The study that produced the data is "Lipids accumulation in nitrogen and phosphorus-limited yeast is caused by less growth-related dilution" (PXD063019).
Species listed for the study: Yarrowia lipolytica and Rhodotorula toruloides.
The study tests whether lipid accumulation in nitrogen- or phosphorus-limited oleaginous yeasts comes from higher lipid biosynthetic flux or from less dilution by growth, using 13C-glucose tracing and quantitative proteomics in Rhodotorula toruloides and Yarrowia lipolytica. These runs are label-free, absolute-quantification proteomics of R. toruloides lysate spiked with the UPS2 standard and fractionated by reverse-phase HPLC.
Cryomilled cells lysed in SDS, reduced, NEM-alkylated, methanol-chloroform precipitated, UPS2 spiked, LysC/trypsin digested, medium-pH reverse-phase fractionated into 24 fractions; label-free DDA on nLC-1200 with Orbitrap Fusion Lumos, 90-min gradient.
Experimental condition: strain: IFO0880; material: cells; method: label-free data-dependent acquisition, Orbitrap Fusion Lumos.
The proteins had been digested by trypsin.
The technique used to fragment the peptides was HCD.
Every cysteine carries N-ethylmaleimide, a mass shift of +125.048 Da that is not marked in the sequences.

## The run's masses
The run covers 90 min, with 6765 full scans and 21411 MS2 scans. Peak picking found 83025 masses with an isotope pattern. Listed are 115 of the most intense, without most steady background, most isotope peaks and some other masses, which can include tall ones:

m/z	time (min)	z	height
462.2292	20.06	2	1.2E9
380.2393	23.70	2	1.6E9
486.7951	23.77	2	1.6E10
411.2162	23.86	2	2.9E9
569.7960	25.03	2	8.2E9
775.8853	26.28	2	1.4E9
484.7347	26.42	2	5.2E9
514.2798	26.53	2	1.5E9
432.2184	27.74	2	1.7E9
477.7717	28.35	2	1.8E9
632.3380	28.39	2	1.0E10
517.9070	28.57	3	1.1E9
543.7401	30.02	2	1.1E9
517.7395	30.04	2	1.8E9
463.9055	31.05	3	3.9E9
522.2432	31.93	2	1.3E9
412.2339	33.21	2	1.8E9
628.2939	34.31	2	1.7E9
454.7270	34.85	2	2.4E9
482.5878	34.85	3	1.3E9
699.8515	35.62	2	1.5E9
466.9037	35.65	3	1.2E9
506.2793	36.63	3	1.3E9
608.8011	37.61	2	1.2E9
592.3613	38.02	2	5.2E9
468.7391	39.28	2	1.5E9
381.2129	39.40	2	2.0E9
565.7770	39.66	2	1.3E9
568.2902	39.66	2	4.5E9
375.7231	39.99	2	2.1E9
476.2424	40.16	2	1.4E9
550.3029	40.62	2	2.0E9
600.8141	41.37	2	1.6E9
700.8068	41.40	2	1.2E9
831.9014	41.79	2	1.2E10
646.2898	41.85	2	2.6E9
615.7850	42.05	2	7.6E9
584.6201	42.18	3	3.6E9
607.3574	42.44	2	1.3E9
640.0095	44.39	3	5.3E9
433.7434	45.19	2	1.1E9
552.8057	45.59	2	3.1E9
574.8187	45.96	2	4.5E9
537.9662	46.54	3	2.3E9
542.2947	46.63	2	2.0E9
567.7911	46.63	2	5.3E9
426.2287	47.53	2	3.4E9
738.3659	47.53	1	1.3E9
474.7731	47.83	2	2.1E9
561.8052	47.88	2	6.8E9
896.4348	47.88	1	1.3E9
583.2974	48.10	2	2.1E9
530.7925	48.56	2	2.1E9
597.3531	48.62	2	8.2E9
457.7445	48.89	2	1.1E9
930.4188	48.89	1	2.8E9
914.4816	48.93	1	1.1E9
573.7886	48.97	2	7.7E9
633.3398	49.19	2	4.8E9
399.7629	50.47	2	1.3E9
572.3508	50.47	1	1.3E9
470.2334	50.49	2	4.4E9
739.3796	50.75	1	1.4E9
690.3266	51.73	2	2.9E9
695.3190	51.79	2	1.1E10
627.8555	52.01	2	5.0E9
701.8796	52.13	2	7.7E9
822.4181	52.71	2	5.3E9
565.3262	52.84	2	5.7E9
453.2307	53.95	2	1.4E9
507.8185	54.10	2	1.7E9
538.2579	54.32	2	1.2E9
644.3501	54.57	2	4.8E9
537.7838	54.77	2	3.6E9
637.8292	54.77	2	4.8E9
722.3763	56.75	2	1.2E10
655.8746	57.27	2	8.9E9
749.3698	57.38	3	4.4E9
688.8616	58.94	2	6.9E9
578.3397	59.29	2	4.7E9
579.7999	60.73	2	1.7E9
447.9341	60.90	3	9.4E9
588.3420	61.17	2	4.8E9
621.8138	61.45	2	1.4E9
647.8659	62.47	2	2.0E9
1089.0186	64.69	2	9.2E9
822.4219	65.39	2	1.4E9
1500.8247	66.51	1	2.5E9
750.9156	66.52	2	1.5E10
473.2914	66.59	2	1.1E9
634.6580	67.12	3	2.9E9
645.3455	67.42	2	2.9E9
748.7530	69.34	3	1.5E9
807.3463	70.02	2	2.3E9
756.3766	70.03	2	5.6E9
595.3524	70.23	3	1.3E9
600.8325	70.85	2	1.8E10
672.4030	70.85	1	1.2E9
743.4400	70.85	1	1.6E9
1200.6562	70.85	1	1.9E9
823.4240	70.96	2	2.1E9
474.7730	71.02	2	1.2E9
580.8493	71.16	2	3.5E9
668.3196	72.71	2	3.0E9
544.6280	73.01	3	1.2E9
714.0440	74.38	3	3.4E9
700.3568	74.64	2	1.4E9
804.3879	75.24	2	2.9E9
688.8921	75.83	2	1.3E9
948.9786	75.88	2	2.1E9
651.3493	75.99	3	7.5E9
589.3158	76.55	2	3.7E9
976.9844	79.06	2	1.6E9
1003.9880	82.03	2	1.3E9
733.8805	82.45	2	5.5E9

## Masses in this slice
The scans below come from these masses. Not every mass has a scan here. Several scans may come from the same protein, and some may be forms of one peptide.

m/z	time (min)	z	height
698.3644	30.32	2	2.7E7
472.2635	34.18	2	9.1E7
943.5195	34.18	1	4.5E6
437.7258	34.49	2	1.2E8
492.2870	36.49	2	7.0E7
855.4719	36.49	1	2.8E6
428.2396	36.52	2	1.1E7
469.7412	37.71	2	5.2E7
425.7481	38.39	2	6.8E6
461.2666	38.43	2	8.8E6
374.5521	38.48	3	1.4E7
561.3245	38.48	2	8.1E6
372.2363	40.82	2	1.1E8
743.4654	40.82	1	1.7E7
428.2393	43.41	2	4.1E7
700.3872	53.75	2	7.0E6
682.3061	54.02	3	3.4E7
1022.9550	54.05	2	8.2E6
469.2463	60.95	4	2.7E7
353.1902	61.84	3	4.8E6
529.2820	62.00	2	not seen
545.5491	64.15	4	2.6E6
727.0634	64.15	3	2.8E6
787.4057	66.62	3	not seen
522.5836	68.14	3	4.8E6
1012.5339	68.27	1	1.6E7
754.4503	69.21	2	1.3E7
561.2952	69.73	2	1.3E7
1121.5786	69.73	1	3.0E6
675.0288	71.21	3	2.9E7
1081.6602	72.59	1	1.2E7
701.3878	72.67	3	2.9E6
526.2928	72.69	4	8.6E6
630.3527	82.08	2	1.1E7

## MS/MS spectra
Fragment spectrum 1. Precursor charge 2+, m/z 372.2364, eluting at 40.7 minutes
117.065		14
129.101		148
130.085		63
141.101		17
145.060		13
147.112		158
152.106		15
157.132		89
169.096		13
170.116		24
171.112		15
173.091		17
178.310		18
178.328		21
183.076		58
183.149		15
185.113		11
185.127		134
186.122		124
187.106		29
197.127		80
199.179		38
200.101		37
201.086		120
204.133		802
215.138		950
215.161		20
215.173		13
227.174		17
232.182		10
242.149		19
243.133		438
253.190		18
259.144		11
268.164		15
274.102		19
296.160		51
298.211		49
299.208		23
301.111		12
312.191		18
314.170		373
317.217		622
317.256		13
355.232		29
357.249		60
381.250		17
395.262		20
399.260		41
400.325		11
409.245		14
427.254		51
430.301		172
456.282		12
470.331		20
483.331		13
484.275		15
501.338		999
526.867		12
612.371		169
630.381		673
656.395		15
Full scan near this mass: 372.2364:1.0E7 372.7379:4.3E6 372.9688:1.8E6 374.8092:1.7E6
Proposed peptides:
  LEALIGK | fairly confident
Source protein: BY PROTMAP: gi|472580993|gb|EMS18754.1| DnaJ family protein [Rhodosporidium toruloides NP11] gi|647402719|emb|CDR48934.1| RHTO0S21e01970g1_1 [Rhodosporidium toruloides] (FGENESH: predicted gene_9.33, A0A0K3CNS8)
Annotated peaks: 147.112 = y1, 204.133 = y2, 317.217 = y3, 430.301 = y4, 501.338 = y5, 630.381 = y6, 243.133 = b2, 314.170 = b3, 427.254 = b4, 129.101 = y1-H2O, 130.085 = y1-NH3, 186.122 = y2-H2O, 187.106 = y2-NH3, 299.208 = y3-H2O, 612.371 = y6-H2O, 296.160 = b3-H2O, 409.245 = b4-H2O, 215.138 = a2, 399.260 = a4, 157.132 = internal AL-CO, 171.112 = internal IG, 173.091 = internal EA-CO, 183.076 = internal EA-H2O, 185.127 = internal AL, 199.179 = internal LI-CO, 201.086 = internal EA, 227.174 = internal LI, 298.211 = internal ALI, 355.232 = internal ALIG

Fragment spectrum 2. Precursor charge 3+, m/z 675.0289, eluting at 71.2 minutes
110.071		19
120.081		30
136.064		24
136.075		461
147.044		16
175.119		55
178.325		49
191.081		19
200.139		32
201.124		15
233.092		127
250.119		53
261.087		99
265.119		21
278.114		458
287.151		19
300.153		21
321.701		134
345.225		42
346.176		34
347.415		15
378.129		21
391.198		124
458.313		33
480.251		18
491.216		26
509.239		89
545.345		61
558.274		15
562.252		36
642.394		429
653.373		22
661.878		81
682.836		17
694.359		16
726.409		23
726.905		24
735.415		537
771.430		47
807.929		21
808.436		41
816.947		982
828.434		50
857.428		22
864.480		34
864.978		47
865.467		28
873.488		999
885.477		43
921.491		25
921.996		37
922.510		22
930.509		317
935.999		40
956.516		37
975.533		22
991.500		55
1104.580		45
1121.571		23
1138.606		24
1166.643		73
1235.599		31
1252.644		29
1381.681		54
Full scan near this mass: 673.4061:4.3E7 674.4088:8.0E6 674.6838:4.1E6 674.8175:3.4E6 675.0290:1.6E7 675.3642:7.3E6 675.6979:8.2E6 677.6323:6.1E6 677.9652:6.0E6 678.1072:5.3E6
Proposed peptides:
  YNLYFRPLANEPSLAVR | confident
Source protein: DNA replication licensing factor MCM7 (FGENESH: predicted gene_7.214, A0A0K3CGA6)
Annotated peaks: 175.119 = y1, 345.225 = y3, 458.313 = y4, 545.345 = y5, 642.394 = y6, 321.701 = y6²⁺, 771.430 = y7, 885.477 = y8, 956.516 = y9, 1166.643 = y11, 661.878 = y12²⁺, 735.415 = y13²⁺, 816.947 = y14²⁺, 873.488 = y15²⁺, 930.509 = y16²⁺, 278.114 = b2, 391.198 = b3, 857.428 = b6, 1138.606 = b9, 1252.644 = b10, 1381.681 = b11, 653.373 = y12-NH3²⁺, 726.409 = y13-H2O²⁺, 726.905 = y13-NH3²⁺, 808.436 = y14-NH3²⁺, 864.480 = y15-H2O²⁺, 864.978 = y15-NH3²⁺, 921.996 = y16-NH3²⁺, 261.087 = b2-NH3, 1121.571 = b9-NH3, 682.836 = b11-NH3²⁺, 250.119 = a2, 201.124 = internal SL, 120.081 = imm. F, 136.075 = imm. Y

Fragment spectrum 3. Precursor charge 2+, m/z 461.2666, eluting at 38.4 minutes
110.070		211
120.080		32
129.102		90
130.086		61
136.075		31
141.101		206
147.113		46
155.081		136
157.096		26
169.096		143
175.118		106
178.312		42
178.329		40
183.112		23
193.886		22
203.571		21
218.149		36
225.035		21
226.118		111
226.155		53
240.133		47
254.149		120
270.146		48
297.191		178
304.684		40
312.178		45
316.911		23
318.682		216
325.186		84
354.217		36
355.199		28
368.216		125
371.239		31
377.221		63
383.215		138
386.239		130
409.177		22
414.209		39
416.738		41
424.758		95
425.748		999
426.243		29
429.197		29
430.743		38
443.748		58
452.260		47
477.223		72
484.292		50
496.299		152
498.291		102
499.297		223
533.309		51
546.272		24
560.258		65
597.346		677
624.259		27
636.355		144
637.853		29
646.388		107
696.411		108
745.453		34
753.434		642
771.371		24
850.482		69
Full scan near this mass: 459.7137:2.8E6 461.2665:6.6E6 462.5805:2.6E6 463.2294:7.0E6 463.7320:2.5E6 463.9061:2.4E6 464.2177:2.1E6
Proposed peptides:
  APGVTLAHR | confident
Source protein: Proteophosphoglycan ppg4 (FGENESH: predicted gene_6.270, A0A0K3CFY7)
Annotated peaks: 175.118 = y1, 312.178 = y2, 383.215 = y3, 496.299 = y4, 597.346 = y5, 696.411 = y6, 753.434 = y7, 377.221 = y7²⁺, 850.482 = y8, 425.748 = y8²⁺, 169.096 = b2, 226.118 = b3, 325.186 = b4, 368.216 = y7-H2O²⁺, 416.738 = y8-H2O²⁺, 141.101 = a2, 297.191 = a4, 452.260 = parent-H2O²⁺, 129.102 = internal GV-CO, 155.081 = internal PG, 157.096 = internal GV, 254.149 = internal PGV, 355.199 = internal PGVT, 110.070 = imm. H

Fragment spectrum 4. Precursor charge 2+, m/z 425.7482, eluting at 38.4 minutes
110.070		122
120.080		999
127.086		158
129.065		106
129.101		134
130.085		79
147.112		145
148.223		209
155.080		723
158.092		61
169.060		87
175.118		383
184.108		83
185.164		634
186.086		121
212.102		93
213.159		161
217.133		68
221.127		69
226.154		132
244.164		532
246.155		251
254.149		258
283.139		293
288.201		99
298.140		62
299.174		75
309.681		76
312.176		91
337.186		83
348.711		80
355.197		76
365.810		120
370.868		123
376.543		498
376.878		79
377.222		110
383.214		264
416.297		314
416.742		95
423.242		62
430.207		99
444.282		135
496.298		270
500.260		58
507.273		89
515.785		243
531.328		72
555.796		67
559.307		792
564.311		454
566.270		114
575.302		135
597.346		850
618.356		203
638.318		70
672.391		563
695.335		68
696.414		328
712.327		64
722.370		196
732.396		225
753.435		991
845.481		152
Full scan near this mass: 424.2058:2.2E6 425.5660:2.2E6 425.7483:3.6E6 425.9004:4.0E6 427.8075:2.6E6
Compared with scan 3, the neutral mass is about 71.04 Da lighter. Shared peaks include that scan's y1, y2, y3, y4, y5, y6, y7 and y7²⁺. Shifted by that mass: scan 3's b3 to 155.080 (b2 here), b4 to 254.149 (b3 here).
Proposed peptides:
  PGVTLAHR | confident
Source protein: Proteophosphoglycan ppg4 (FGENESH: predicted gene_6.270, A0A0K3CFY7)
Annotated peaks: 175.118 = y1, 312.176 = y2, 383.214 = y3, 496.298 = y4, 597.346 = y5, 299.174 = y5²⁺, 696.414 = y6, 348.711 = y6²⁺, 753.435 = y7, 377.222 = y7²⁺, 155.080 = b2, 254.149 = b3, 355.197 = b4, 158.092 = y1-NH3, 337.186 = b4-H2O, 127.086 = a2, 226.154 = a3, 416.742 = parent-H2O²⁺, 110.070 = imm. H

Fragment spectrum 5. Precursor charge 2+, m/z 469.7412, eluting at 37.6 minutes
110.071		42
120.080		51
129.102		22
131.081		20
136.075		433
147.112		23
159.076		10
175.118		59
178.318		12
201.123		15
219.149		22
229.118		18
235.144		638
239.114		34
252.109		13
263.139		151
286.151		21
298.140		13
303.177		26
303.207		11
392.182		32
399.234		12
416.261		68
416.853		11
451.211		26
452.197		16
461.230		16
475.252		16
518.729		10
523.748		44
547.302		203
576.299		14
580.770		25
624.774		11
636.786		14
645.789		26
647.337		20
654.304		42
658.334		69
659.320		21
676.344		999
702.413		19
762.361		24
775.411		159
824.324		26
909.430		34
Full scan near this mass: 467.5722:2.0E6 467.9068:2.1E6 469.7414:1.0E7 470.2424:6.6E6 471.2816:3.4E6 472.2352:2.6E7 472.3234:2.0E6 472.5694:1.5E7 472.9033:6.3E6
Proposed peptides:
  YVEMLQR | confident
Source protein: DNA replication licensing factor MCM7 (FGENESH: predicted gene_7.214, A0A0K3CGA6)
Annotated peaks: 175.118 = y1, 303.177 = y2, 416.261 = y3, 547.302 = y4, 676.344 = y5, 775.411 = y6, 263.139 = b2, 392.182 = b3, 286.151 = y2-NH3, 399.234 = y3-NH3, 658.334 = y5-H2O, 659.320 = y5-NH3, 235.144 = a2, 461.230 = parent-NH3²⁺, 201.123 = internal VE-CO, 229.118 = internal VE, 136.075 = imm. Y

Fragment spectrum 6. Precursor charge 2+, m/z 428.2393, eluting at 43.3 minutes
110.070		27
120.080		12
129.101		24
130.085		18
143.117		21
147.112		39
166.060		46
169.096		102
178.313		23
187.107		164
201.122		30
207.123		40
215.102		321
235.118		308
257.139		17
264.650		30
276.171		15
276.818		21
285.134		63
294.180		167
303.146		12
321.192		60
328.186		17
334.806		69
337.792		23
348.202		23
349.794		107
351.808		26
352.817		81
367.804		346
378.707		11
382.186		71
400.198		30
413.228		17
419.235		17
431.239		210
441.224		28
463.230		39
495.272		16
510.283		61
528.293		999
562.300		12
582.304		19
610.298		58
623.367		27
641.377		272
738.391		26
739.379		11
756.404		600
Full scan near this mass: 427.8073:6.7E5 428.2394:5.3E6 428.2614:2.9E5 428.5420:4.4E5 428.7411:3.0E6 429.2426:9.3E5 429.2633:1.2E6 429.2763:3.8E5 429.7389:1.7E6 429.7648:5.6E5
Proposed peptides:
  VDIPHFK | confident
Source protein: BY PROTMAP: gi|472583625|gb|EMS21258.1| zinc finger, ZPR1-type protein [Rhodosporidium toruloides NP11] gi|647396987|emb|CDR39754.1| RHTO0S04e08724g1_1 [Rhodosporidium toruloides] (FGENESH: predicted gene_1.350, A0A0K3C4G0)
Annotated peaks: 147.112 = y1, 294.180 = y2, 431.239 = y3, 528.293 = y4, 264.650 = y4²⁺, 641.377 = y5, 321.192 = y5²⁺, 756.404 = y6, 378.707 = y6²⁺, 215.102 = b2, 328.186 = b3, 562.300 = b5, 129.101 = y1-H2O, 130.085 = y1-NH3, 276.171 = y2-H2O, 413.228 = y3-H2O, 510.283 = y4-H2O, 738.391 = y6-H2O, 739.379 = y6-NH3, 187.107 = a2, 419.235 = parent-H2O²⁺, 207.123 = internal PH-CO, 235.118 = internal PH, 257.139 = internal HF-CO, 285.134 = internal HF, 348.202 = internal IPH, 382.186 = internal PHF, 463.230 = internal DIPH, 495.272 = internal IPHF, 110.070 = imm. H, 120.080 = imm. F

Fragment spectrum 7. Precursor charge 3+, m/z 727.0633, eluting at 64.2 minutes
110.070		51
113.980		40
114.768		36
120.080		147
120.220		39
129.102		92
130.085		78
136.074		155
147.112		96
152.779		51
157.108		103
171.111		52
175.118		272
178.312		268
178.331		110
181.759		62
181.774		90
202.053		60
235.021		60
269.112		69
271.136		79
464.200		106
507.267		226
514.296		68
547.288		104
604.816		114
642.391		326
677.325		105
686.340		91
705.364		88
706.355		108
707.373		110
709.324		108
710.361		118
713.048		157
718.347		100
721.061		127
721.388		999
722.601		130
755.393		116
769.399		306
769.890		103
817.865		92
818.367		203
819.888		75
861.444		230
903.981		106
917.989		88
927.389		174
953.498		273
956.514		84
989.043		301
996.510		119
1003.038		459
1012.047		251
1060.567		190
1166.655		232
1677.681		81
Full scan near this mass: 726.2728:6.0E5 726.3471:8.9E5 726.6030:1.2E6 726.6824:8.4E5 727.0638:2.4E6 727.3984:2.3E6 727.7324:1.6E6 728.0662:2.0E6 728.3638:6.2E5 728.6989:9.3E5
Compared with scan 2, this peptide measures about 156.10 Da heavier. Recurring here: scan 2's y1, y6, y9 and y11. Moved by the same mass: scan 2's b3 to 547.288 (b4 here).
Proposed peptides:
  RYNLYFRPLANEPSLAVR | confident
Source protein: DNA replication licensing factor MCM7 (FGENESH: predicted gene_7.214, A0A0K3CGA6)
Annotated peaks: 175.118 = y1, 642.391 = y6, 956.514 = y9, 1166.655 = y11, 1012.047 = y17²⁺, 547.288 = b4, 710.361 = b5, 507.267 = b7²⁺, 769.399 = b12²⁺, 861.444 = b14²⁺, 917.989 = b15²⁺, 953.498 = b16²⁺, 1003.038 = b17²⁺, 157.108 = y1-H2O, 996.510 = b7-NH3, 721.061 = parent-H2O³⁺, 721.388 = parent-NH3³⁺, 171.111 = internal AV, 120.080 = imm. F, 136.074 = imm. Y

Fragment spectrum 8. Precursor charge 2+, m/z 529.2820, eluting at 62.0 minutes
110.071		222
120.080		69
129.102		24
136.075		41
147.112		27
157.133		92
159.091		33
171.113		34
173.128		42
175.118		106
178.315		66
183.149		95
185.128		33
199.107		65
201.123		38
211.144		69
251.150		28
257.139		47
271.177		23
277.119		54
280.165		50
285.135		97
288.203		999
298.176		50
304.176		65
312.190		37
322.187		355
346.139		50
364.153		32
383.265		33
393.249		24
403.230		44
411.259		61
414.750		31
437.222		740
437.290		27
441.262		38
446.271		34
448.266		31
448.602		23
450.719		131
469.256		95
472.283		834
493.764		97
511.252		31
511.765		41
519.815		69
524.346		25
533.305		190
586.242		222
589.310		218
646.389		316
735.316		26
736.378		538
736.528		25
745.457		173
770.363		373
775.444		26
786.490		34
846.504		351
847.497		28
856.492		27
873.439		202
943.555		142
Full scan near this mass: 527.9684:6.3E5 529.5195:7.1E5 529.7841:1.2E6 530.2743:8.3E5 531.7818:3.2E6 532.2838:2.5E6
Proposed peptides:
  ALHFWDIR | confident
Source protein: WD40-repeat-containing domain protein (AAT19DRAFT_13176, A0A2T0ADT8)
Annotated peaks: 175.118 = y1, 288.203 = y2, 403.230 = y3, 589.310 = y4, 736.378 = y5, 873.439 = y6, 437.222 = y6²⁺, 493.764 = y7²⁺, 185.128 = b2, 322.187 = b3, 469.256 = b4, 770.363 = b6, 271.177 = y2-NH3, 304.176 = b3-H2O, 157.133 = a2, 441.262 = a4, 251.150 = internal LH, 257.139 = internal HF-CO, 285.135 = internal HF, 586.242 = internal HFWD, 110.071 = imm. H, 120.080 = imm. F, 159.091 = imm. W

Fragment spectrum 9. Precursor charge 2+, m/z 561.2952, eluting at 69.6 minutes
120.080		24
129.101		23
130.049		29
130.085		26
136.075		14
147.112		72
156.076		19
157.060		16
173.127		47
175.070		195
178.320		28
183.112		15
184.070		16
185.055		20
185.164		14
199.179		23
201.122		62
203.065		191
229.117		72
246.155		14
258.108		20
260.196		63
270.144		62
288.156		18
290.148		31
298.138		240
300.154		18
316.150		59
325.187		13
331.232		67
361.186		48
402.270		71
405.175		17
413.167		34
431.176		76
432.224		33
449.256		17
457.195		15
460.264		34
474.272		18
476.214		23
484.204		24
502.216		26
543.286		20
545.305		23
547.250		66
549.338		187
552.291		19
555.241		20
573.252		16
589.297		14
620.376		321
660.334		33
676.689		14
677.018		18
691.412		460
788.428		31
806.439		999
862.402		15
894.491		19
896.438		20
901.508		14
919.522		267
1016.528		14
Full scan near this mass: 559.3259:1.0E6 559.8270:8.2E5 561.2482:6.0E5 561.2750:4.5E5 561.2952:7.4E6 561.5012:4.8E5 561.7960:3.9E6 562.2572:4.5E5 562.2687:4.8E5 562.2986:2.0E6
Proposed peptides:
  DSLDAAFAAIK | confident
Source protein: Short-chain dehydrogenase/reductase SDR family protein (FGENESH: predicted gene_7.225, A0A0K3CE12)
Annotated peaks: 147.112 = y1, 260.196 = y2, 331.232 = y3, 402.270 = y4, 549.338 = y5, 620.376 = y6, 691.412 = y7, 806.439 = y8, 919.522 = y9, 460.264 = y9²⁺, 203.065 = b2, 316.150 = b3, 431.176 = b4, 502.216 = b5, 573.252 = b6, 129.101 = y1-H2O, 130.085 = y1-NH3, 788.428 = y8-H2O, 901.508 = y9-H2O, 185.055 = b2-H2O, 298.138 = b3-H2O, 413.167 = b4-H2O, 484.204 = b5-H2O, 555.241 = b6-H2O, 175.070 = a2, 288.156 = a3, 552.291 = parent-H2O²⁺, 173.127 = internal SL-CO, 183.112 = internal SL-H2O, 201.122 = internal SL, 229.117 = internal LD, 258.108 = internal DAA, 290.148 = internal AAF, 300.154 = internal LDA, 361.186 = internal AAFA, 405.175 = internal DAAF, 120.080 = imm. F

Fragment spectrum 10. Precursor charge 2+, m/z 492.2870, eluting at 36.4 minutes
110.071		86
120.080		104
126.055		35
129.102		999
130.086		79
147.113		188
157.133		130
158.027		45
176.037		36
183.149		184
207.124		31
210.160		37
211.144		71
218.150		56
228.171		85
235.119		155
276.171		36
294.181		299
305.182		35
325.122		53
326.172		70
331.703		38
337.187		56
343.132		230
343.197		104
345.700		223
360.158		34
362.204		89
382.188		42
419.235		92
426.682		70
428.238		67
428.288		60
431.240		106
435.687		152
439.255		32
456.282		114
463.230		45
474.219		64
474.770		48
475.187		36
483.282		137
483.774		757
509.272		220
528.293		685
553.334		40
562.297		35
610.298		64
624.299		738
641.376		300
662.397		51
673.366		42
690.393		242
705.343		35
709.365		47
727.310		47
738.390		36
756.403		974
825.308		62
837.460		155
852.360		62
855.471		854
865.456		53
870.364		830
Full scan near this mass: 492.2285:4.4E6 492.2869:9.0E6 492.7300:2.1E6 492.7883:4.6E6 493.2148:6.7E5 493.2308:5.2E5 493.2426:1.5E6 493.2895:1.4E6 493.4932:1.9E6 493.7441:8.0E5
Compared with scan 6, this peptide measures about 128.10 Da heavier. Shared peaks include that scan's y1, y2, y3, y4, y5 and y6. Moved by the same mass: scan 6's b2 to 343.197 (b3 here), b3 to 456.282 (b4 here), b5 to 690.393 (b6 here).
Proposed peptides:
  KVDIPHFK | confident
Source protein: BY PROTMAP: gi|472583625|gb|EMS21258.1| zinc finger, ZPR1-type protein [Rhodosporidium toruloides NP11] gi|647396987|emb|CDR39754.1| RHTO0S04e08724g1_1 [Rhodosporidium toruloides] (FGENESH: predicted gene_1.350, A0A0K3C4G0)
Annotated peaks: 147.113 = y1, 294.181 = y2, 431.240 = y3, 528.293 = y4, 641.376 = y5, 756.403 = y6, 855.471 = y7, 428.238 = y7²⁺, 228.171 = b2, 343.197 = b3, 456.282 = b4, 553.334 = b5, 690.393 = b6, 345.700 = b6²⁺, 837.460 = b7, 419.235 = b7²⁺, 129.102 = y1-H2O, 130.086 = y1-NH3, 276.171 = y2-H2O, 738.390 = y6-H2O, 210.160 = b2-H2O, 211.144 = b2-NH3, 326.172 = b3-NH3, 439.255 = b4-NH3, 673.366 = b6-NH3, 337.187 = b6-NH3²⁺, 428.288 = a4, 662.397 = a6, 483.282 = parent-H2O²⁺, 483.774 = parent-NH3²⁺, 207.124 = internal PH-CO, 235.119 = internal PH, 382.188 = internal PHF, 463.230 = internal DIPH, 110.071 = imm. H, 120.080 = imm. F

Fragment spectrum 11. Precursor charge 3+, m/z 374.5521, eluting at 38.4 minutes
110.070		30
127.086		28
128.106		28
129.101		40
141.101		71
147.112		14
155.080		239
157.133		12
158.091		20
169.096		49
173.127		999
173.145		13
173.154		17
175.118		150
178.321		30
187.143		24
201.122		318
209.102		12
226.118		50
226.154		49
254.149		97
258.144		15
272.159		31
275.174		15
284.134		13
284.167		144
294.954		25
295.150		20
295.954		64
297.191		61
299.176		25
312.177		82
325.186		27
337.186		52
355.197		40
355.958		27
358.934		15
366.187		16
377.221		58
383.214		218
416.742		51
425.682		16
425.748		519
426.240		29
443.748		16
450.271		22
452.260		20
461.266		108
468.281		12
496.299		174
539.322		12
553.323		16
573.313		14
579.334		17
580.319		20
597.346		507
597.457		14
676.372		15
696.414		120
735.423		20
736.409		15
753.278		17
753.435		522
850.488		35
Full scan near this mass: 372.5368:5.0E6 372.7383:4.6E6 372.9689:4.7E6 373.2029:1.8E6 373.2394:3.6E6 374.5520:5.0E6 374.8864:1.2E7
Compared with scan 3, this peptide measures about 200.12 Da heavier. Recurring here: scan 3's y3, y4, y5, y6, y7, y7²⁺, y8 and y8²⁺.
Proposed peptides:
  SLAPGVTLAHR | confident
Source protein: Proteophosphoglycan ppg4 (FGENESH: predicted gene_6.270, A0A0K3CFY7)
Annotated peaks: 175.118 = y1, 312.177 = y2, 383.214 = y3, 496.299 = y4, 597.346 = y5, 299.176 = y5²⁺, 696.414 = y6, 753.435 = y7, 377.221 = y7²⁺, 850.488 = y8, 425.748 = y8²⁺, 284.167 = y8³⁺, 461.266 = y9²⁺, 201.122 = b2, 272.159 = b3, 158.091 = y1-NH3, 295.150 = y2-NH3, 366.187 = y3-NH3, 579.334 = y5-H2O, 580.319 = y5-NH3, 735.423 = y7-H2O, 736.409 = y7-NH3, 416.742 = y8-H2O²⁺, 452.260 = y9-H2O²⁺, 254.149 = b3-H2O, 173.127 = a2, 127.086 = internal PG-CO, 141.101 = internal AP-CO, 155.080 = internal PG, 169.096 = internal AP, 209.102 = internal AH, 226.118 = internal APG, 258.144 = internal GVT, 325.186 = internal APGV, 355.197 = internal PGVT, 468.281 = internal PGVTL, 110.070 = imm. H

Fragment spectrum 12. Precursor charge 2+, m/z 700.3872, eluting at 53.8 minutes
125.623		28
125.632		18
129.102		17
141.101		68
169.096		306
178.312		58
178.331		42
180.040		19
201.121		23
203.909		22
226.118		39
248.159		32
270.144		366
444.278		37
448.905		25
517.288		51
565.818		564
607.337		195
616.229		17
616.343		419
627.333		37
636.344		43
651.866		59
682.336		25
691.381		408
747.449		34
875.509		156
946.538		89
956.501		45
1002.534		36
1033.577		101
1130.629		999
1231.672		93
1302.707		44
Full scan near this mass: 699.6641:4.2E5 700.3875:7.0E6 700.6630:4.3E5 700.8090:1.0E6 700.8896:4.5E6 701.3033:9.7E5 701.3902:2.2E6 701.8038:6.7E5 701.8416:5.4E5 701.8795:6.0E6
Proposed peptides: unassigned

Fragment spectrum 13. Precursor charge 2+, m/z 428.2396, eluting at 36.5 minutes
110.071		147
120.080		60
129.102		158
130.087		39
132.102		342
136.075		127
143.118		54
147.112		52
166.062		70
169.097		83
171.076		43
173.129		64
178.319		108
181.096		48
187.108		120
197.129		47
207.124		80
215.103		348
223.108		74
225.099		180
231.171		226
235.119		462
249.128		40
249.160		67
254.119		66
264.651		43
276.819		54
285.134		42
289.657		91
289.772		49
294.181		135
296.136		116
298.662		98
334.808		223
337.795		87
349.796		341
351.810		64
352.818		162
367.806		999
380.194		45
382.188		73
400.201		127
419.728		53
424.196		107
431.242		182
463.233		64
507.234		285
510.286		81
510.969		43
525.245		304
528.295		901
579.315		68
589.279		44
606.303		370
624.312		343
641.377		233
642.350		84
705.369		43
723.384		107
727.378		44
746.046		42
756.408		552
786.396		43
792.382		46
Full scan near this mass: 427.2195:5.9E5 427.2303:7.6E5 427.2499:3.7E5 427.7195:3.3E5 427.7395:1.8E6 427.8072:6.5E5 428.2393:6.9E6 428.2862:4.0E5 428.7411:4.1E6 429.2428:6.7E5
Same precursor as scan 6, but 7 min earlier. The peaks in common include scan 6's b2, y1, y2, y3, y4, y4²⁺, y5 and y6.
Proposed peptides:
  VDIPHFK | confident
Source protein: BY PROTMAP: gi|472583625|gb|EMS21258.1| zinc finger, ZPR1-type protein [Rhodosporidium toruloides NP11] gi|647396987|emb|CDR39754.1| RHTO0S04e08724g1_1 [Rhodosporidium toruloides] (FGENESH: predicted gene_1.350, A0A0K3C4G0)
Annotated peaks: 147.112 = y1, 294.181 = y2, 431.242 = y3, 528.295 = y4, 264.651 = y4²⁺, 641.377 = y5, 756.408 = y6, 215.103 = b2, 129.102 = y1-H2O, 130.087 = y1-NH3, 510.286 = y4-H2O, 187.108 = a2, 419.728 = parent-NH3²⁺, 382.188 = internal PHF, 463.233 = internal DIPH, 110.071 = imm. H, 120.080 = imm. F

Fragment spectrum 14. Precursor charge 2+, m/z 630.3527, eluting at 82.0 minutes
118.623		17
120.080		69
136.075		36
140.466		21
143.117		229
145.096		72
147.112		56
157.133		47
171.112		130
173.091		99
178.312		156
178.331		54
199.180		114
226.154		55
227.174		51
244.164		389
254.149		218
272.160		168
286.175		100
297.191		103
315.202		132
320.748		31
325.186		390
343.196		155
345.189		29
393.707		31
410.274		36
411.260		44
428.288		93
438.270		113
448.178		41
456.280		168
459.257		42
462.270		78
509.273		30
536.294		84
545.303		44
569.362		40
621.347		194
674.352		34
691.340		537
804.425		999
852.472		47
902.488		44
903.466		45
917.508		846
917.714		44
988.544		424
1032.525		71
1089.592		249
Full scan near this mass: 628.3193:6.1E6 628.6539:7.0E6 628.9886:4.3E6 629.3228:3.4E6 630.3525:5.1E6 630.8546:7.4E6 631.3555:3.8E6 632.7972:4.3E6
Proposed peptides:
  GLTALINDFAPK | confident
Source protein: Flap endonuclease 1 (FGENESH: predicted gene_14.64, A0A0K3CNS9)
Annotated peaks: 147.112 = y1, 244.164 = y2, 315.202 = y3, 462.270 = y4, 691.340 = y6, 804.425 = y7, 917.508 = y8, 459.257 = y8²⁺, 988.544 = y9, 1089.592 = y10, 545.303 = y10²⁺, 171.112 = b2, 272.160 = b3, 343.196 = b4, 456.280 = b5, 569.362 = b6, 226.154 = y2-H2O, 297.191 = y3-H2O, 393.707 = y7-H2O²⁺, 536.294 = y10-H2O²⁺, 254.149 = b3-H2O, 325.186 = b4-H2O, 438.270 = b5-H2O, 143.117 = a2, 428.288 = a5, 621.347 = parent-H2O²⁺, 145.096 = internal TA-CO, 173.091 = internal TA, 199.180 = internal LI-CO, 227.174 = internal LI, 286.175 = internal LTA, 448.178 = internal NDFA, 120.080 = imm. F

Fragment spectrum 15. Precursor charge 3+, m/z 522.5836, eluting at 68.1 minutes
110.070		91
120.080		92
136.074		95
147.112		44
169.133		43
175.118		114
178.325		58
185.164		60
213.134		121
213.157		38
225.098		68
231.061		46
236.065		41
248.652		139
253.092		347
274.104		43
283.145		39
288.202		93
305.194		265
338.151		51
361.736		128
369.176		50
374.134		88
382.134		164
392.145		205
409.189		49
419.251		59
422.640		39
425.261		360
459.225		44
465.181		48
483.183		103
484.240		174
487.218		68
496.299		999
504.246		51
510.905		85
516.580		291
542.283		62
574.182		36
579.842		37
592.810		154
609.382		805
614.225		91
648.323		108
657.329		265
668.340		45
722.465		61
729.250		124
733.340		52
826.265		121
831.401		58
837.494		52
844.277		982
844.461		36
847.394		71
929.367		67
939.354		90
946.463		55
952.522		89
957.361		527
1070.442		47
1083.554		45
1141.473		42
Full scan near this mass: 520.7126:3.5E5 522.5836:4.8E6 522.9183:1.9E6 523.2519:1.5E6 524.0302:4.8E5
Proposed peptides:
  DHETMDDILAHLR | confident
Source protein: Flap endonuclease 1 (FGENESH: predicted gene_14.64, A0A0K3CNS9)
Annotated peaks: 175.118 = y1, 288.202 = y2, 425.261 = y3, 213.134 = y3²⁺, 496.299 = y4, 248.652 = y4²⁺, 609.382 = y5, 305.194 = y5²⁺, 722.465 = y6, 361.736 = y6²⁺, 837.494 = y7, 419.251 = y7²⁺, 952.522 = y8, 1083.554 = y9, 542.283 = y9²⁺, 592.810 = y10²⁺, 657.329 = y11²⁺, 484.240 = y12³⁺, 253.092 = b2, 382.134 = b3, 483.183 = b4, 614.225 = b5, 729.250 = b6, 844.277 = b7, 422.640 = b7²⁺, 957.361 = b8, 1070.442 = b9, 1141.473 = b10, 648.323 = y11-H2O²⁺, 826.265 = b7-H2O, 939.354 = b8-H2O, 225.098 = a2, 929.367 = a8, 516.580 = parent-H2O³⁺, 231.061 = internal DD, 110.070 = imm. H

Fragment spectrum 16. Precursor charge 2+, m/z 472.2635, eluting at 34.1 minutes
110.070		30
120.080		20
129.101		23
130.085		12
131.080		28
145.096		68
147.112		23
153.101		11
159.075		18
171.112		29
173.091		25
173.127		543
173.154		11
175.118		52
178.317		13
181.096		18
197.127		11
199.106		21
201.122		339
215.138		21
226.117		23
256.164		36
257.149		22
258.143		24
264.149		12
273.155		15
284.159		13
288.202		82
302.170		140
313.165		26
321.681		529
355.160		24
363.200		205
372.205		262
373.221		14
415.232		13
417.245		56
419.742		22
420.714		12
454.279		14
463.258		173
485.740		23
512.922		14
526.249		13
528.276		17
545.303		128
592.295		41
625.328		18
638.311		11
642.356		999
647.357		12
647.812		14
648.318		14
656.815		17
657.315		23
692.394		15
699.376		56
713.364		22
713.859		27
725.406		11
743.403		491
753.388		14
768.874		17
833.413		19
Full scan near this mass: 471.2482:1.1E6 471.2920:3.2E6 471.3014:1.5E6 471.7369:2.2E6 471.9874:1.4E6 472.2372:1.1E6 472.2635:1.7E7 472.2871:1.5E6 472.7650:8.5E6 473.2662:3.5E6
Proposed peptides:
  SLTPQEIR | confident
Source protein: Capsular associated protein (FGENESH: predicted gene_6.352, A0A0K3CCT8)
Annotated peaks: 175.118 = y1, 288.202 = y2, 417.245 = y3, 545.303 = y4, 273.155 = y4²⁺, 642.356 = y5, 321.681 = y5²⁺, 743.403 = y6, 372.205 = y6²⁺, 201.122 = b2, 302.170 = b3, 528.276 = y4-NH3, 264.149 = y4-H2O²⁺, 625.328 = y5-NH3, 313.165 = y5-NH3²⁺, 363.200 = y6-H2O²⁺, 419.742 = y7-H2O²⁺, 284.159 = b3-H2O, 638.311 = b6-H2O, 173.127 = a2, 463.258 = parent-H2O²⁺, 171.112 = internal TP-CO, 181.096 = internal TP-H2O, 197.127 = internal LT-H2O, 199.106 = internal TP, 215.138 = internal LT, 226.117 = internal PQ, 355.160 = internal PQE

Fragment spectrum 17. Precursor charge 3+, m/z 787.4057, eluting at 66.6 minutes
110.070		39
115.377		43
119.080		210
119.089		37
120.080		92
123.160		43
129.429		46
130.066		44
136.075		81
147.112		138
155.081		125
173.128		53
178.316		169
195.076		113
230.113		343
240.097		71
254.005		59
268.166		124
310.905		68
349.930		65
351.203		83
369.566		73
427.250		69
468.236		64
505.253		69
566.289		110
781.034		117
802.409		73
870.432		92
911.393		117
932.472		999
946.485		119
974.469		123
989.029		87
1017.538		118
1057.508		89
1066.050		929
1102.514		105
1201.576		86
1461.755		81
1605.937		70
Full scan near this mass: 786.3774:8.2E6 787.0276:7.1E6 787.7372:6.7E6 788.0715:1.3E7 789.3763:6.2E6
Proposed peptides:
  TQPGLPPAHFLVQSGTYSQFGK | confident
Source protein: BY PROTMAP: gi|472587133|gb|EMS24632.1| Sds3-like family protein [Rhodosporidium toruloides NP11] gi|647394681|emb|CDR35914.1| RHTO0S01e10044g1_1 [Rhodosporidium toruloides] (FGENESH: predicted gene_2.442, A0A0K3C9T3)
Annotated peaks: 147.112 = y1, 351.203 = y3, 566.289 = y5, 974.469 = y9, 1102.514 = y10, 1201.576 = y11, 1461.755 = y13, 932.472 = y17²⁺, 989.029 = y18²⁺, 1017.538 = y19²⁺, 1066.050 = y20²⁺, 230.113 = b2, 155.081 = internal PG, 268.166 = internal PGL, 110.070 = imm. H, 120.080 = imm. F, 136.075 = imm. Y

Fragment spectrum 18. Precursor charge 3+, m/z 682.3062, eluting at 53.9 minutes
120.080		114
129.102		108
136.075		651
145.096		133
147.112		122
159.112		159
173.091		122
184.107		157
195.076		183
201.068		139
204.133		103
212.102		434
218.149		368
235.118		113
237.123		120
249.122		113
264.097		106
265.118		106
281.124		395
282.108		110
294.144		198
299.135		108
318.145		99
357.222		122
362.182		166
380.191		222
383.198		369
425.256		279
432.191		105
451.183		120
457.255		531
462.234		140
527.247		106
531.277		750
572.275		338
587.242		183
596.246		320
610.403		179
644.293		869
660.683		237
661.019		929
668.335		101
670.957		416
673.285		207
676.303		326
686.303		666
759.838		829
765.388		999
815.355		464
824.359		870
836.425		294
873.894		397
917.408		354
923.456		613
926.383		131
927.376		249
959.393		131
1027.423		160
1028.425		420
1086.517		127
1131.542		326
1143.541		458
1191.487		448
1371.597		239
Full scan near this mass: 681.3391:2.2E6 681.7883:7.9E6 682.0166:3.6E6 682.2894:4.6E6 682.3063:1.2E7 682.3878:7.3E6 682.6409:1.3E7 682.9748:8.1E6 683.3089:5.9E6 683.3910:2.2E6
Proposed peptides:
  NPSVEFCGYSAPHPSEAK | confident
Source protein: DNA-directed RNA polymerases I and III subunit RPAC2 (Rt10032_c03g1448, A0A511KAR3)
Annotated peaks: 147.112 = y1, 218.149 = y2, 531.277 = y5, 668.335 = y6, 765.388 = y7, 383.198 = y7²⁺, 836.425 = y8, 923.456 = y9, 462.234 = y9²⁺, 1086.517 = y10, 1143.541 = y11, 572.275 = y11²⁺, 1371.597 = y12, 686.303 = y12²⁺, 759.838 = y13²⁺, 824.359 = y14²⁺, 873.894 = y15²⁺, 917.408 = y16²⁺, 644.293 = y17³⁺, 212.102 = b2, 299.135 = b3, 527.247 = b5, 959.393 = b8, 129.102 = y1-H2O, 815.355 = y14-H2O²⁺, 195.076 = b2-NH3, 281.124 = b3-H2O, 282.108 = b3-NH3, 380.191 = b4-H2O, 1191.487 = b10-H2O, 184.107 = a2, 676.303 = parent-H2O³⁺, 235.118 = internal PH, 120.080 = imm. F, 136.075 = imm. Y

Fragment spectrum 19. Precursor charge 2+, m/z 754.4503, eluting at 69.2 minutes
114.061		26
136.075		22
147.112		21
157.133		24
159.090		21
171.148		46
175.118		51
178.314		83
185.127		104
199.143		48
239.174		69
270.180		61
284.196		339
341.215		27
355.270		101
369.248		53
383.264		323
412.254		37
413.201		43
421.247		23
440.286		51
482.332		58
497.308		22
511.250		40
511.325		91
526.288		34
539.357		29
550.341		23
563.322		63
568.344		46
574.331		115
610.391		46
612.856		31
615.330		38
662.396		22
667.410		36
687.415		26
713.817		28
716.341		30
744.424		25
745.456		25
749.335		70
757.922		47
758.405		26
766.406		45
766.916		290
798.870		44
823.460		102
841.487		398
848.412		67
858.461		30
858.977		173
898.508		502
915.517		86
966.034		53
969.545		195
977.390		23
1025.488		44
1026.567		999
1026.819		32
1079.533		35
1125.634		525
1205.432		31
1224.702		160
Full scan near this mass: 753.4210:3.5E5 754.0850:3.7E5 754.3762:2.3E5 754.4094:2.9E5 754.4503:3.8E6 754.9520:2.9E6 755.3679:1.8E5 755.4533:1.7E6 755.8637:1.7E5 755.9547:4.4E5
Proposed peptides:
  LAVVVGAGPGLGASLAR | confident
Source protein: Short-chain dehydrogenase/reductase SDR family protein (FGENESH: predicted gene_7.225, A0A0K3CE12)
Annotated peaks: 175.118 = y1, 574.331 = y6, 687.415 = y7, 841.487 = y9, 421.247 = y9²⁺, 898.508 = y10, 969.545 = y11, 1026.567 = y12, 1125.634 = y13, 563.322 = y13²⁺, 1224.702 = y14, 612.856 = y14²⁺, 662.396 = y15²⁺, 185.127 = b2, 284.196 = b3, 383.264 = b4, 482.332 = b5, 539.357 = b6, 610.391 = b7, 667.410 = b8, 157.133 = a2, 355.270 = a4, 171.148 = internal VV-CO, 199.143 = internal VV, 270.180 = internal AVV, 369.248 = internal AVVV

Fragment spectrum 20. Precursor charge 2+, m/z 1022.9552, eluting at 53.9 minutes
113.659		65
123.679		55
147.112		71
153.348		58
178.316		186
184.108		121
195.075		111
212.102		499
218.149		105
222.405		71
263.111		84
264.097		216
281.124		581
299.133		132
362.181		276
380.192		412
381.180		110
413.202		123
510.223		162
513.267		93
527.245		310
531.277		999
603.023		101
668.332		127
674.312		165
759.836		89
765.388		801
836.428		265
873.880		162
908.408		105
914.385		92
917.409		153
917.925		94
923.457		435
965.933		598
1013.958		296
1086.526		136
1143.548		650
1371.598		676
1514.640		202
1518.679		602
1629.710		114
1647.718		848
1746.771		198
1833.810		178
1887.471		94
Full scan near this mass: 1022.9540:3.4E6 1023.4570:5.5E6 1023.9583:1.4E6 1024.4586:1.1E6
Same neutral mass as scan 18, at another charge and at about the same time. The peaks in common include scan 18's y8, y9, y10, y11, y12, y13²⁺, y15²⁺ and y16²⁺.
Proposed peptides:
  NPSVEFCGYSAPHPSEAK | confident
Source protein: DNA-directed RNA polymerases I and III subunit RPAC2 (Rt10032_c03g1448, A0A511KAR3)
Annotated peaks: 147.112 = y1, 218.149 = y2, 531.277 = y5, 668.332 = y6, 765.388 = y7, 836.428 = y8, 923.457 = y9, 1086.526 = y10, 1143.548 = y11, 1371.598 = y12, 1518.679 = y13, 759.836 = y13²⁺, 1647.718 = y14, 1746.771 = y15, 873.880 = y15²⁺, 1833.810 = y16, 917.409 = y16²⁺, 965.933 = y17²⁺, 212.102 = b2, 299.133 = b3, 527.245 = b5, 674.312 = b6, 1514.640 = b13, 914.385 = b16²⁺, 513.267 = y5-H2O, 1629.710 = y14-H2O, 908.408 = y16-H2O²⁺, 195.075 = b2-NH3, 281.124 = b3-H2O, 380.192 = b4-H2O, 381.180 = b4-NH3, 510.223 = b5-NH3, 184.108 = a2, 1013.958 = parent-H2O²⁺, 413.202 = internal PSVE

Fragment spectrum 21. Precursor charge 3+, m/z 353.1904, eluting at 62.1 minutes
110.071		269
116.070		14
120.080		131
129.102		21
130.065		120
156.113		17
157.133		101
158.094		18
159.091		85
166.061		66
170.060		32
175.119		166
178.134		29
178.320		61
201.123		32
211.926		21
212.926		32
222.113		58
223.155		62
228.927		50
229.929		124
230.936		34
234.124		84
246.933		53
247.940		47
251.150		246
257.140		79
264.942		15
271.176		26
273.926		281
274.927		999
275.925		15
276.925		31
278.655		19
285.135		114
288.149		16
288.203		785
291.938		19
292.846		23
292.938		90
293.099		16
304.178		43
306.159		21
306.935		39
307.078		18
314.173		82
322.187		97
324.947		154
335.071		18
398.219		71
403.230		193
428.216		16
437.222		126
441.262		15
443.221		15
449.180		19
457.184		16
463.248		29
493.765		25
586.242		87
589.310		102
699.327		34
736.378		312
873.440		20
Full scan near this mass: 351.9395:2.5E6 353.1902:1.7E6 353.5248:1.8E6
Same neutral mass as scan 8, in a different charge state and at about the same time. The peaks in common include scan 8's y1, y2, y3, y4, y5, y6, y6²⁺ and y7²⁺.
Proposed peptides:
  ALHFWDIR | confident
Source protein: WD40-repeat-containing domain protein (AAT19DRAFT_13176, A0A2T0ADT8)
Annotated peaks: 175.119 = y1, 288.203 = y2, 403.230 = y3, 589.310 = y4, 736.378 = y5, 873.440 = y6, 437.222 = y6²⁺, 493.765 = y7²⁺, 322.187 = b3, 158.094 = y1-NH3, 271.176 = y2-NH3, 428.216 = y6-H2O²⁺, 304.178 = b3-H2O, 157.133 = a2, 223.155 = internal LH-CO, 251.150 = internal LH, 257.140 = internal HF-CO, 285.135 = internal HF, 398.219 = internal LHF, 449.180 = internal FWD, 586.242 = internal HFWD, 110.071 = imm. H, 120.080 = imm. F, 159.091 = imm. W

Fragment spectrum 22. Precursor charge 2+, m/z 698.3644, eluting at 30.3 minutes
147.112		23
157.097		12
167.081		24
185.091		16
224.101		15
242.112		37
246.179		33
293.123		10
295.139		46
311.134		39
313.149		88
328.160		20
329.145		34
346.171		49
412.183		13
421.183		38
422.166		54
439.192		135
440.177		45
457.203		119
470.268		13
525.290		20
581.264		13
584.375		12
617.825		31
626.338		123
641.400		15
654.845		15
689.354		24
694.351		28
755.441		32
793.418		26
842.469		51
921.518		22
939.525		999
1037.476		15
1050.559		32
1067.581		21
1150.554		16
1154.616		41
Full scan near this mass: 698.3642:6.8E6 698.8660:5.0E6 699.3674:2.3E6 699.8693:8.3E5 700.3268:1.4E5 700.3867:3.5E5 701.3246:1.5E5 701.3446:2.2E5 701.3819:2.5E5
Proposed peptides:
  SGPSQPSGGGPQIVK | confident
Source protein: C3H1-type domain-containing protein (FGENESH: predicted gene_2.424, A0A0K3C6U3)
Annotated peaks: 147.112 = y1, 246.179 = y2, 584.375 = y5, 641.400 = y6, 755.441 = y8, 842.469 = y9, 939.525 = y10, 470.268 = y10²⁺, 1067.581 = y11, 1154.616 = y12, 626.338 = y13²⁺, 654.845 = y14²⁺, 242.112 = b3, 329.145 = b4, 457.203 = b5, 1037.476 = b12, 1150.554 = b13, 921.518 = y10-H2O, 1050.559 = y11-NH3, 525.290 = y11-H2O²⁺, 617.825 = y13-NH3²⁺, 224.101 = b3-H2O, 311.134 = b4-H2O, 439.192 = b5-H2O, 440.177 = b5-NH3, 689.354 = parent-H2O²⁺, 157.097 = internal PS-CO, 167.081 = internal PS-H2O, 185.091 = internal PS, 295.139 = internal PSQ-H2O, 313.149 = internal PSQ

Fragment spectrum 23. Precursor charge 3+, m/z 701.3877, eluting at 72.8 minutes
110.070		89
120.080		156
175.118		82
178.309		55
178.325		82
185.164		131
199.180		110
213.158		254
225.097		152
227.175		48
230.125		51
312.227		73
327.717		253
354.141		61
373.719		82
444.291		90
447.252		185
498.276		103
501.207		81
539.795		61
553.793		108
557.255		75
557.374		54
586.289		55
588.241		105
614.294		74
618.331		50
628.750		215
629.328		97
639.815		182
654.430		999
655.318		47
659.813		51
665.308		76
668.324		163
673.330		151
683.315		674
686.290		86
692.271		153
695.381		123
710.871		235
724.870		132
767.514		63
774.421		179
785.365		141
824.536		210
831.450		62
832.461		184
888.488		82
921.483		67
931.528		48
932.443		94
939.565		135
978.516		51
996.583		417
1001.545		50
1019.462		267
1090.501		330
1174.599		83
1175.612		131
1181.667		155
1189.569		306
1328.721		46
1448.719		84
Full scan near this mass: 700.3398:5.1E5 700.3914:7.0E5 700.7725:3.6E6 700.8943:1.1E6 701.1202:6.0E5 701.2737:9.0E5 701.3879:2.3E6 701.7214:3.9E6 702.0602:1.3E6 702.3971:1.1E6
Proposed peptides:
  RGKFEGVFGQGDGLPLGLVR | confident
Source protein: CDP-diacylglycerol--serine O-phosphatidyltransferase (FGENESH: predicted gene_17.39, A0A0K3CS44)
Annotated peaks: 175.118 = y1, 444.291 = y4, 557.374 = y5, 654.430 = y6, 327.717 = y6²⁺, 767.514 = y7, 824.536 = y8, 939.565 = y9, 996.583 = y10, 1181.667 = y12, 1328.721 = y13, 618.331 = b5, 774.421 = b7, 921.483 = b8, 978.516 = b9, 553.793 = b10²⁺, 639.815 = b12²⁺, 668.324 = b13²⁺, 1448.719 = b14, 724.870 = b14²⁺, 659.813 = b13-NH3²⁺, 695.381 = parent-H2O³⁺, 185.164 = internal LV-CO, 213.158 = internal LV, 120.080 = imm. F

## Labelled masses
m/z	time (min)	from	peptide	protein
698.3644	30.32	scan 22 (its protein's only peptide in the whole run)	SGPSQPSGGGPQIVK	C3H1-type domain-containing protein (A0A0K3C6U3) (rests on one peptide)
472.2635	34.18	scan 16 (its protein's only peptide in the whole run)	SLTPQEIR	Capsular associated protein (A0A0K3CCT8) (rests on one peptide)
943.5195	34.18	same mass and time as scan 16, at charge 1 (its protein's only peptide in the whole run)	SLTPQEIR	Capsular associated protein (A0A0K3CCT8) (rests on one peptide)
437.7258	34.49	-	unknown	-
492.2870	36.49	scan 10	KVDIPHFK	BY PROTMAP: gi|472583625|gb|EMS21258.1| zinc finger, ZPR1-type protein [Rhodosporidium toruloides NP11] gi|647396987|emb|CDR39754.1| RHTO0S04e08724g1_1 [Rhodosporidium toruloides] (A0A0K3C4G0)
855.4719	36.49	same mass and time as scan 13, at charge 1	VDIPHFK	BY PROTMAP: gi|472583625|gb|EMS21258.1| zinc finger, ZPR1-type protein [Rhodosporidium toruloides NP11] gi|647396987|emb|CDR39754.1| RHTO0S04e08724g1_1 [Rhodosporidium toruloides] (A0A0K3C4G0)
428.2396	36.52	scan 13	VDIPHFK	BY PROTMAP: gi|472583625|gb|EMS21258.1| zinc finger, ZPR1-type protein [Rhodosporidium toruloides NP11] gi|647396987|emb|CDR39754.1| RHTO0S04e08724g1_1 [Rhodosporidium toruloides] (A0A0K3C4G0)
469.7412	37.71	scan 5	YVEMLQR	DNA replication licensing factor MCM7 (A0A0K3CGA6)
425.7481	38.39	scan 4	PGVTLAHR	Proteophosphoglycan ppg4 (A0A0K3CFY7)
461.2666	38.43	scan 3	APGVTLAHR	Proteophosphoglycan ppg4 (A0A0K3CFY7)
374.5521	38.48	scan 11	SLAPGVTLAHR	Proteophosphoglycan ppg4 (A0A0K3CFY7)
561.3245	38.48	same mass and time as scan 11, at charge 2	SLAPGVTLAHR	Proteophosphoglycan ppg4 (A0A0K3CFY7)
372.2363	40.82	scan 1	LEALIGK	BY PROTMAP: gi|472580993|gb|EMS18754.1| DnaJ family protein [Rhodosporidium toruloides NP11] gi|647402719|emb|CDR48934.1| RHTO0S21e01970g1_1 [Rhodosporidium toruloides] (A0A0K3CNS8)
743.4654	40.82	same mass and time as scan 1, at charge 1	LEALIGK	BY PROTMAP: gi|472580993|gb|EMS18754.1| DnaJ family protein [Rhodosporidium toruloides NP11] gi|647402719|emb|CDR48934.1| RHTO0S21e01970g1_1 [Rhodosporidium toruloides] (A0A0K3CNS8)
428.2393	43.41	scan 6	VDIPHFK	BY PROTMAP: gi|472583625|gb|EMS21258.1| zinc finger, ZPR1-type protein [Rhodosporidium toruloides NP11] gi|647396987|emb|CDR39754.1| RHTO0S04e08724g1_1 [Rhodosporidium toruloides] (A0A0K3C4G0)
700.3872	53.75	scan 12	unknown	-
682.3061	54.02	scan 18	NPSVEFCGYSAPHPSEAK	DNA-directed RNA polymerases I and III subunit RPAC2 (A0A511KAR3)
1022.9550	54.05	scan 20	NPSVEFCGYSAPHPSEAK	DNA-directed RNA polymerases I and III subunit RPAC2 (A0A511KAR3)
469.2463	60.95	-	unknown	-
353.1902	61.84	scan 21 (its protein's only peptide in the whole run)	ALHFWDIR	WD40-repeat-containing domain protein (A0A2T0ADT8) (rests on one peptide)
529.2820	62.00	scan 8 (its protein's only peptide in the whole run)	ALHFWDIR	WD40-repeat-containing domain protein (A0A2T0ADT8) (rests on one peptide)
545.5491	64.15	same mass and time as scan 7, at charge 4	RYNLYFRPLANEPSLAVR	DNA replication licensing factor MCM7 (A0A0K3CGA6)
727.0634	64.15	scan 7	RYNLYFRPLANEPSLAVR	DNA replication licensing factor MCM7 (A0A0K3CGA6)
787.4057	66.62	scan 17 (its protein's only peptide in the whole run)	TQPGLPPAHFLVQSGTYSQFGK	BY PROTMAP: gi|472587133|gb|EMS24632.1| Sds3-like family protein [Rhodosporidium toruloides NP11] gi|647394681|emb|CDR35914.1| RHTO0S01e10044g1_1 [Rhodosporidium toruloides] (A0A0K3C9T3) (rests on one peptide)
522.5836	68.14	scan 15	DHETMDDILAHLR	Flap endonuclease 1 (A0A0K3CNS9)
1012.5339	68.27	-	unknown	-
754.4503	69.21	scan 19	LAVVVGAGPGLGASLAR	Short-chain dehydrogenase/reductase SDR family protein (A0A0K3CE12)
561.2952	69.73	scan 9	DSLDAAFAAIK	Short-chain dehydrogenase/reductase SDR family protein (A0A0K3CE12)
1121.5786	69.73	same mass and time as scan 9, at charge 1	DSLDAAFAAIK	Short-chain dehydrogenase/reductase SDR family protein (A0A0K3CE12)
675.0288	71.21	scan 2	YNLYFRPLANEPSLAVR	DNA replication licensing factor MCM7 (A0A0K3CGA6)
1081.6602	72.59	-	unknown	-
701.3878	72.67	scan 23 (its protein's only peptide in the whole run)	RGKFEGVFGQGDGLPLGLVR	CDP-diacylglycerol--serine O-phosphatidyltransferase (A0A0K3CS44) (rests on one peptide)
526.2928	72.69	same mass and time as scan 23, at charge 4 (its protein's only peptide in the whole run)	RGKFEGVFGQGDGLPLGLVR	CDP-diacylglycerol--serine O-phosphatidyltransferase (A0A0K3CS44) (rests on one peptide)
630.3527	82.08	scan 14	GLTALINDFAPK	Flap endonuclease 1 (A0A0K3CNS9)

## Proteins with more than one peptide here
- Scans 2, 5 and 7: 3 peptides of DNA replication licensing factor MCM7 (FGENESH: predicted gene_7.214, A0A0K3CGA6). These scans cover residues 65-71 and 163-180 of its 773 residues.
- Scans 3, 4 and 11: 3 peptides of Proteophosphoglycan ppg4 (FGENESH: predicted gene_6.270, A0A0K3CFY7). These scans cover residues 939-949 of its 1111 residues.
- Scans 6, 10 and 13: 2 peptides of BY PROTMAP: gi|472583625|gb|EMS21258.1| zinc finger, ZPR1-type protein [Rhodosporidium toruloides NP11] gi|647396987|emb|CDR39754.1| RHTO0S04e08724g1_1 [Rhodosporidium toruloides] (FGENESH: predicted gene_1.350, A0A0K3C4G0). These scans cover residues 286-293 of its 489 residues.
- Scans 9 and 19: 2 peptides of Short-chain dehydrogenase/reductase SDR family protein (FGENESH: predicted gene_7.225, A0A0K3CE12). These scans cover residues 9-25 and 69-79 of its 245 residues.
- Scans 14 and 15: 2 peptides of Flap endonuclease 1 (FGENESH: predicted gene_14.64, A0A0K3CNS9). These scans cover residues 5-16 and 253-265 of its 382 residues.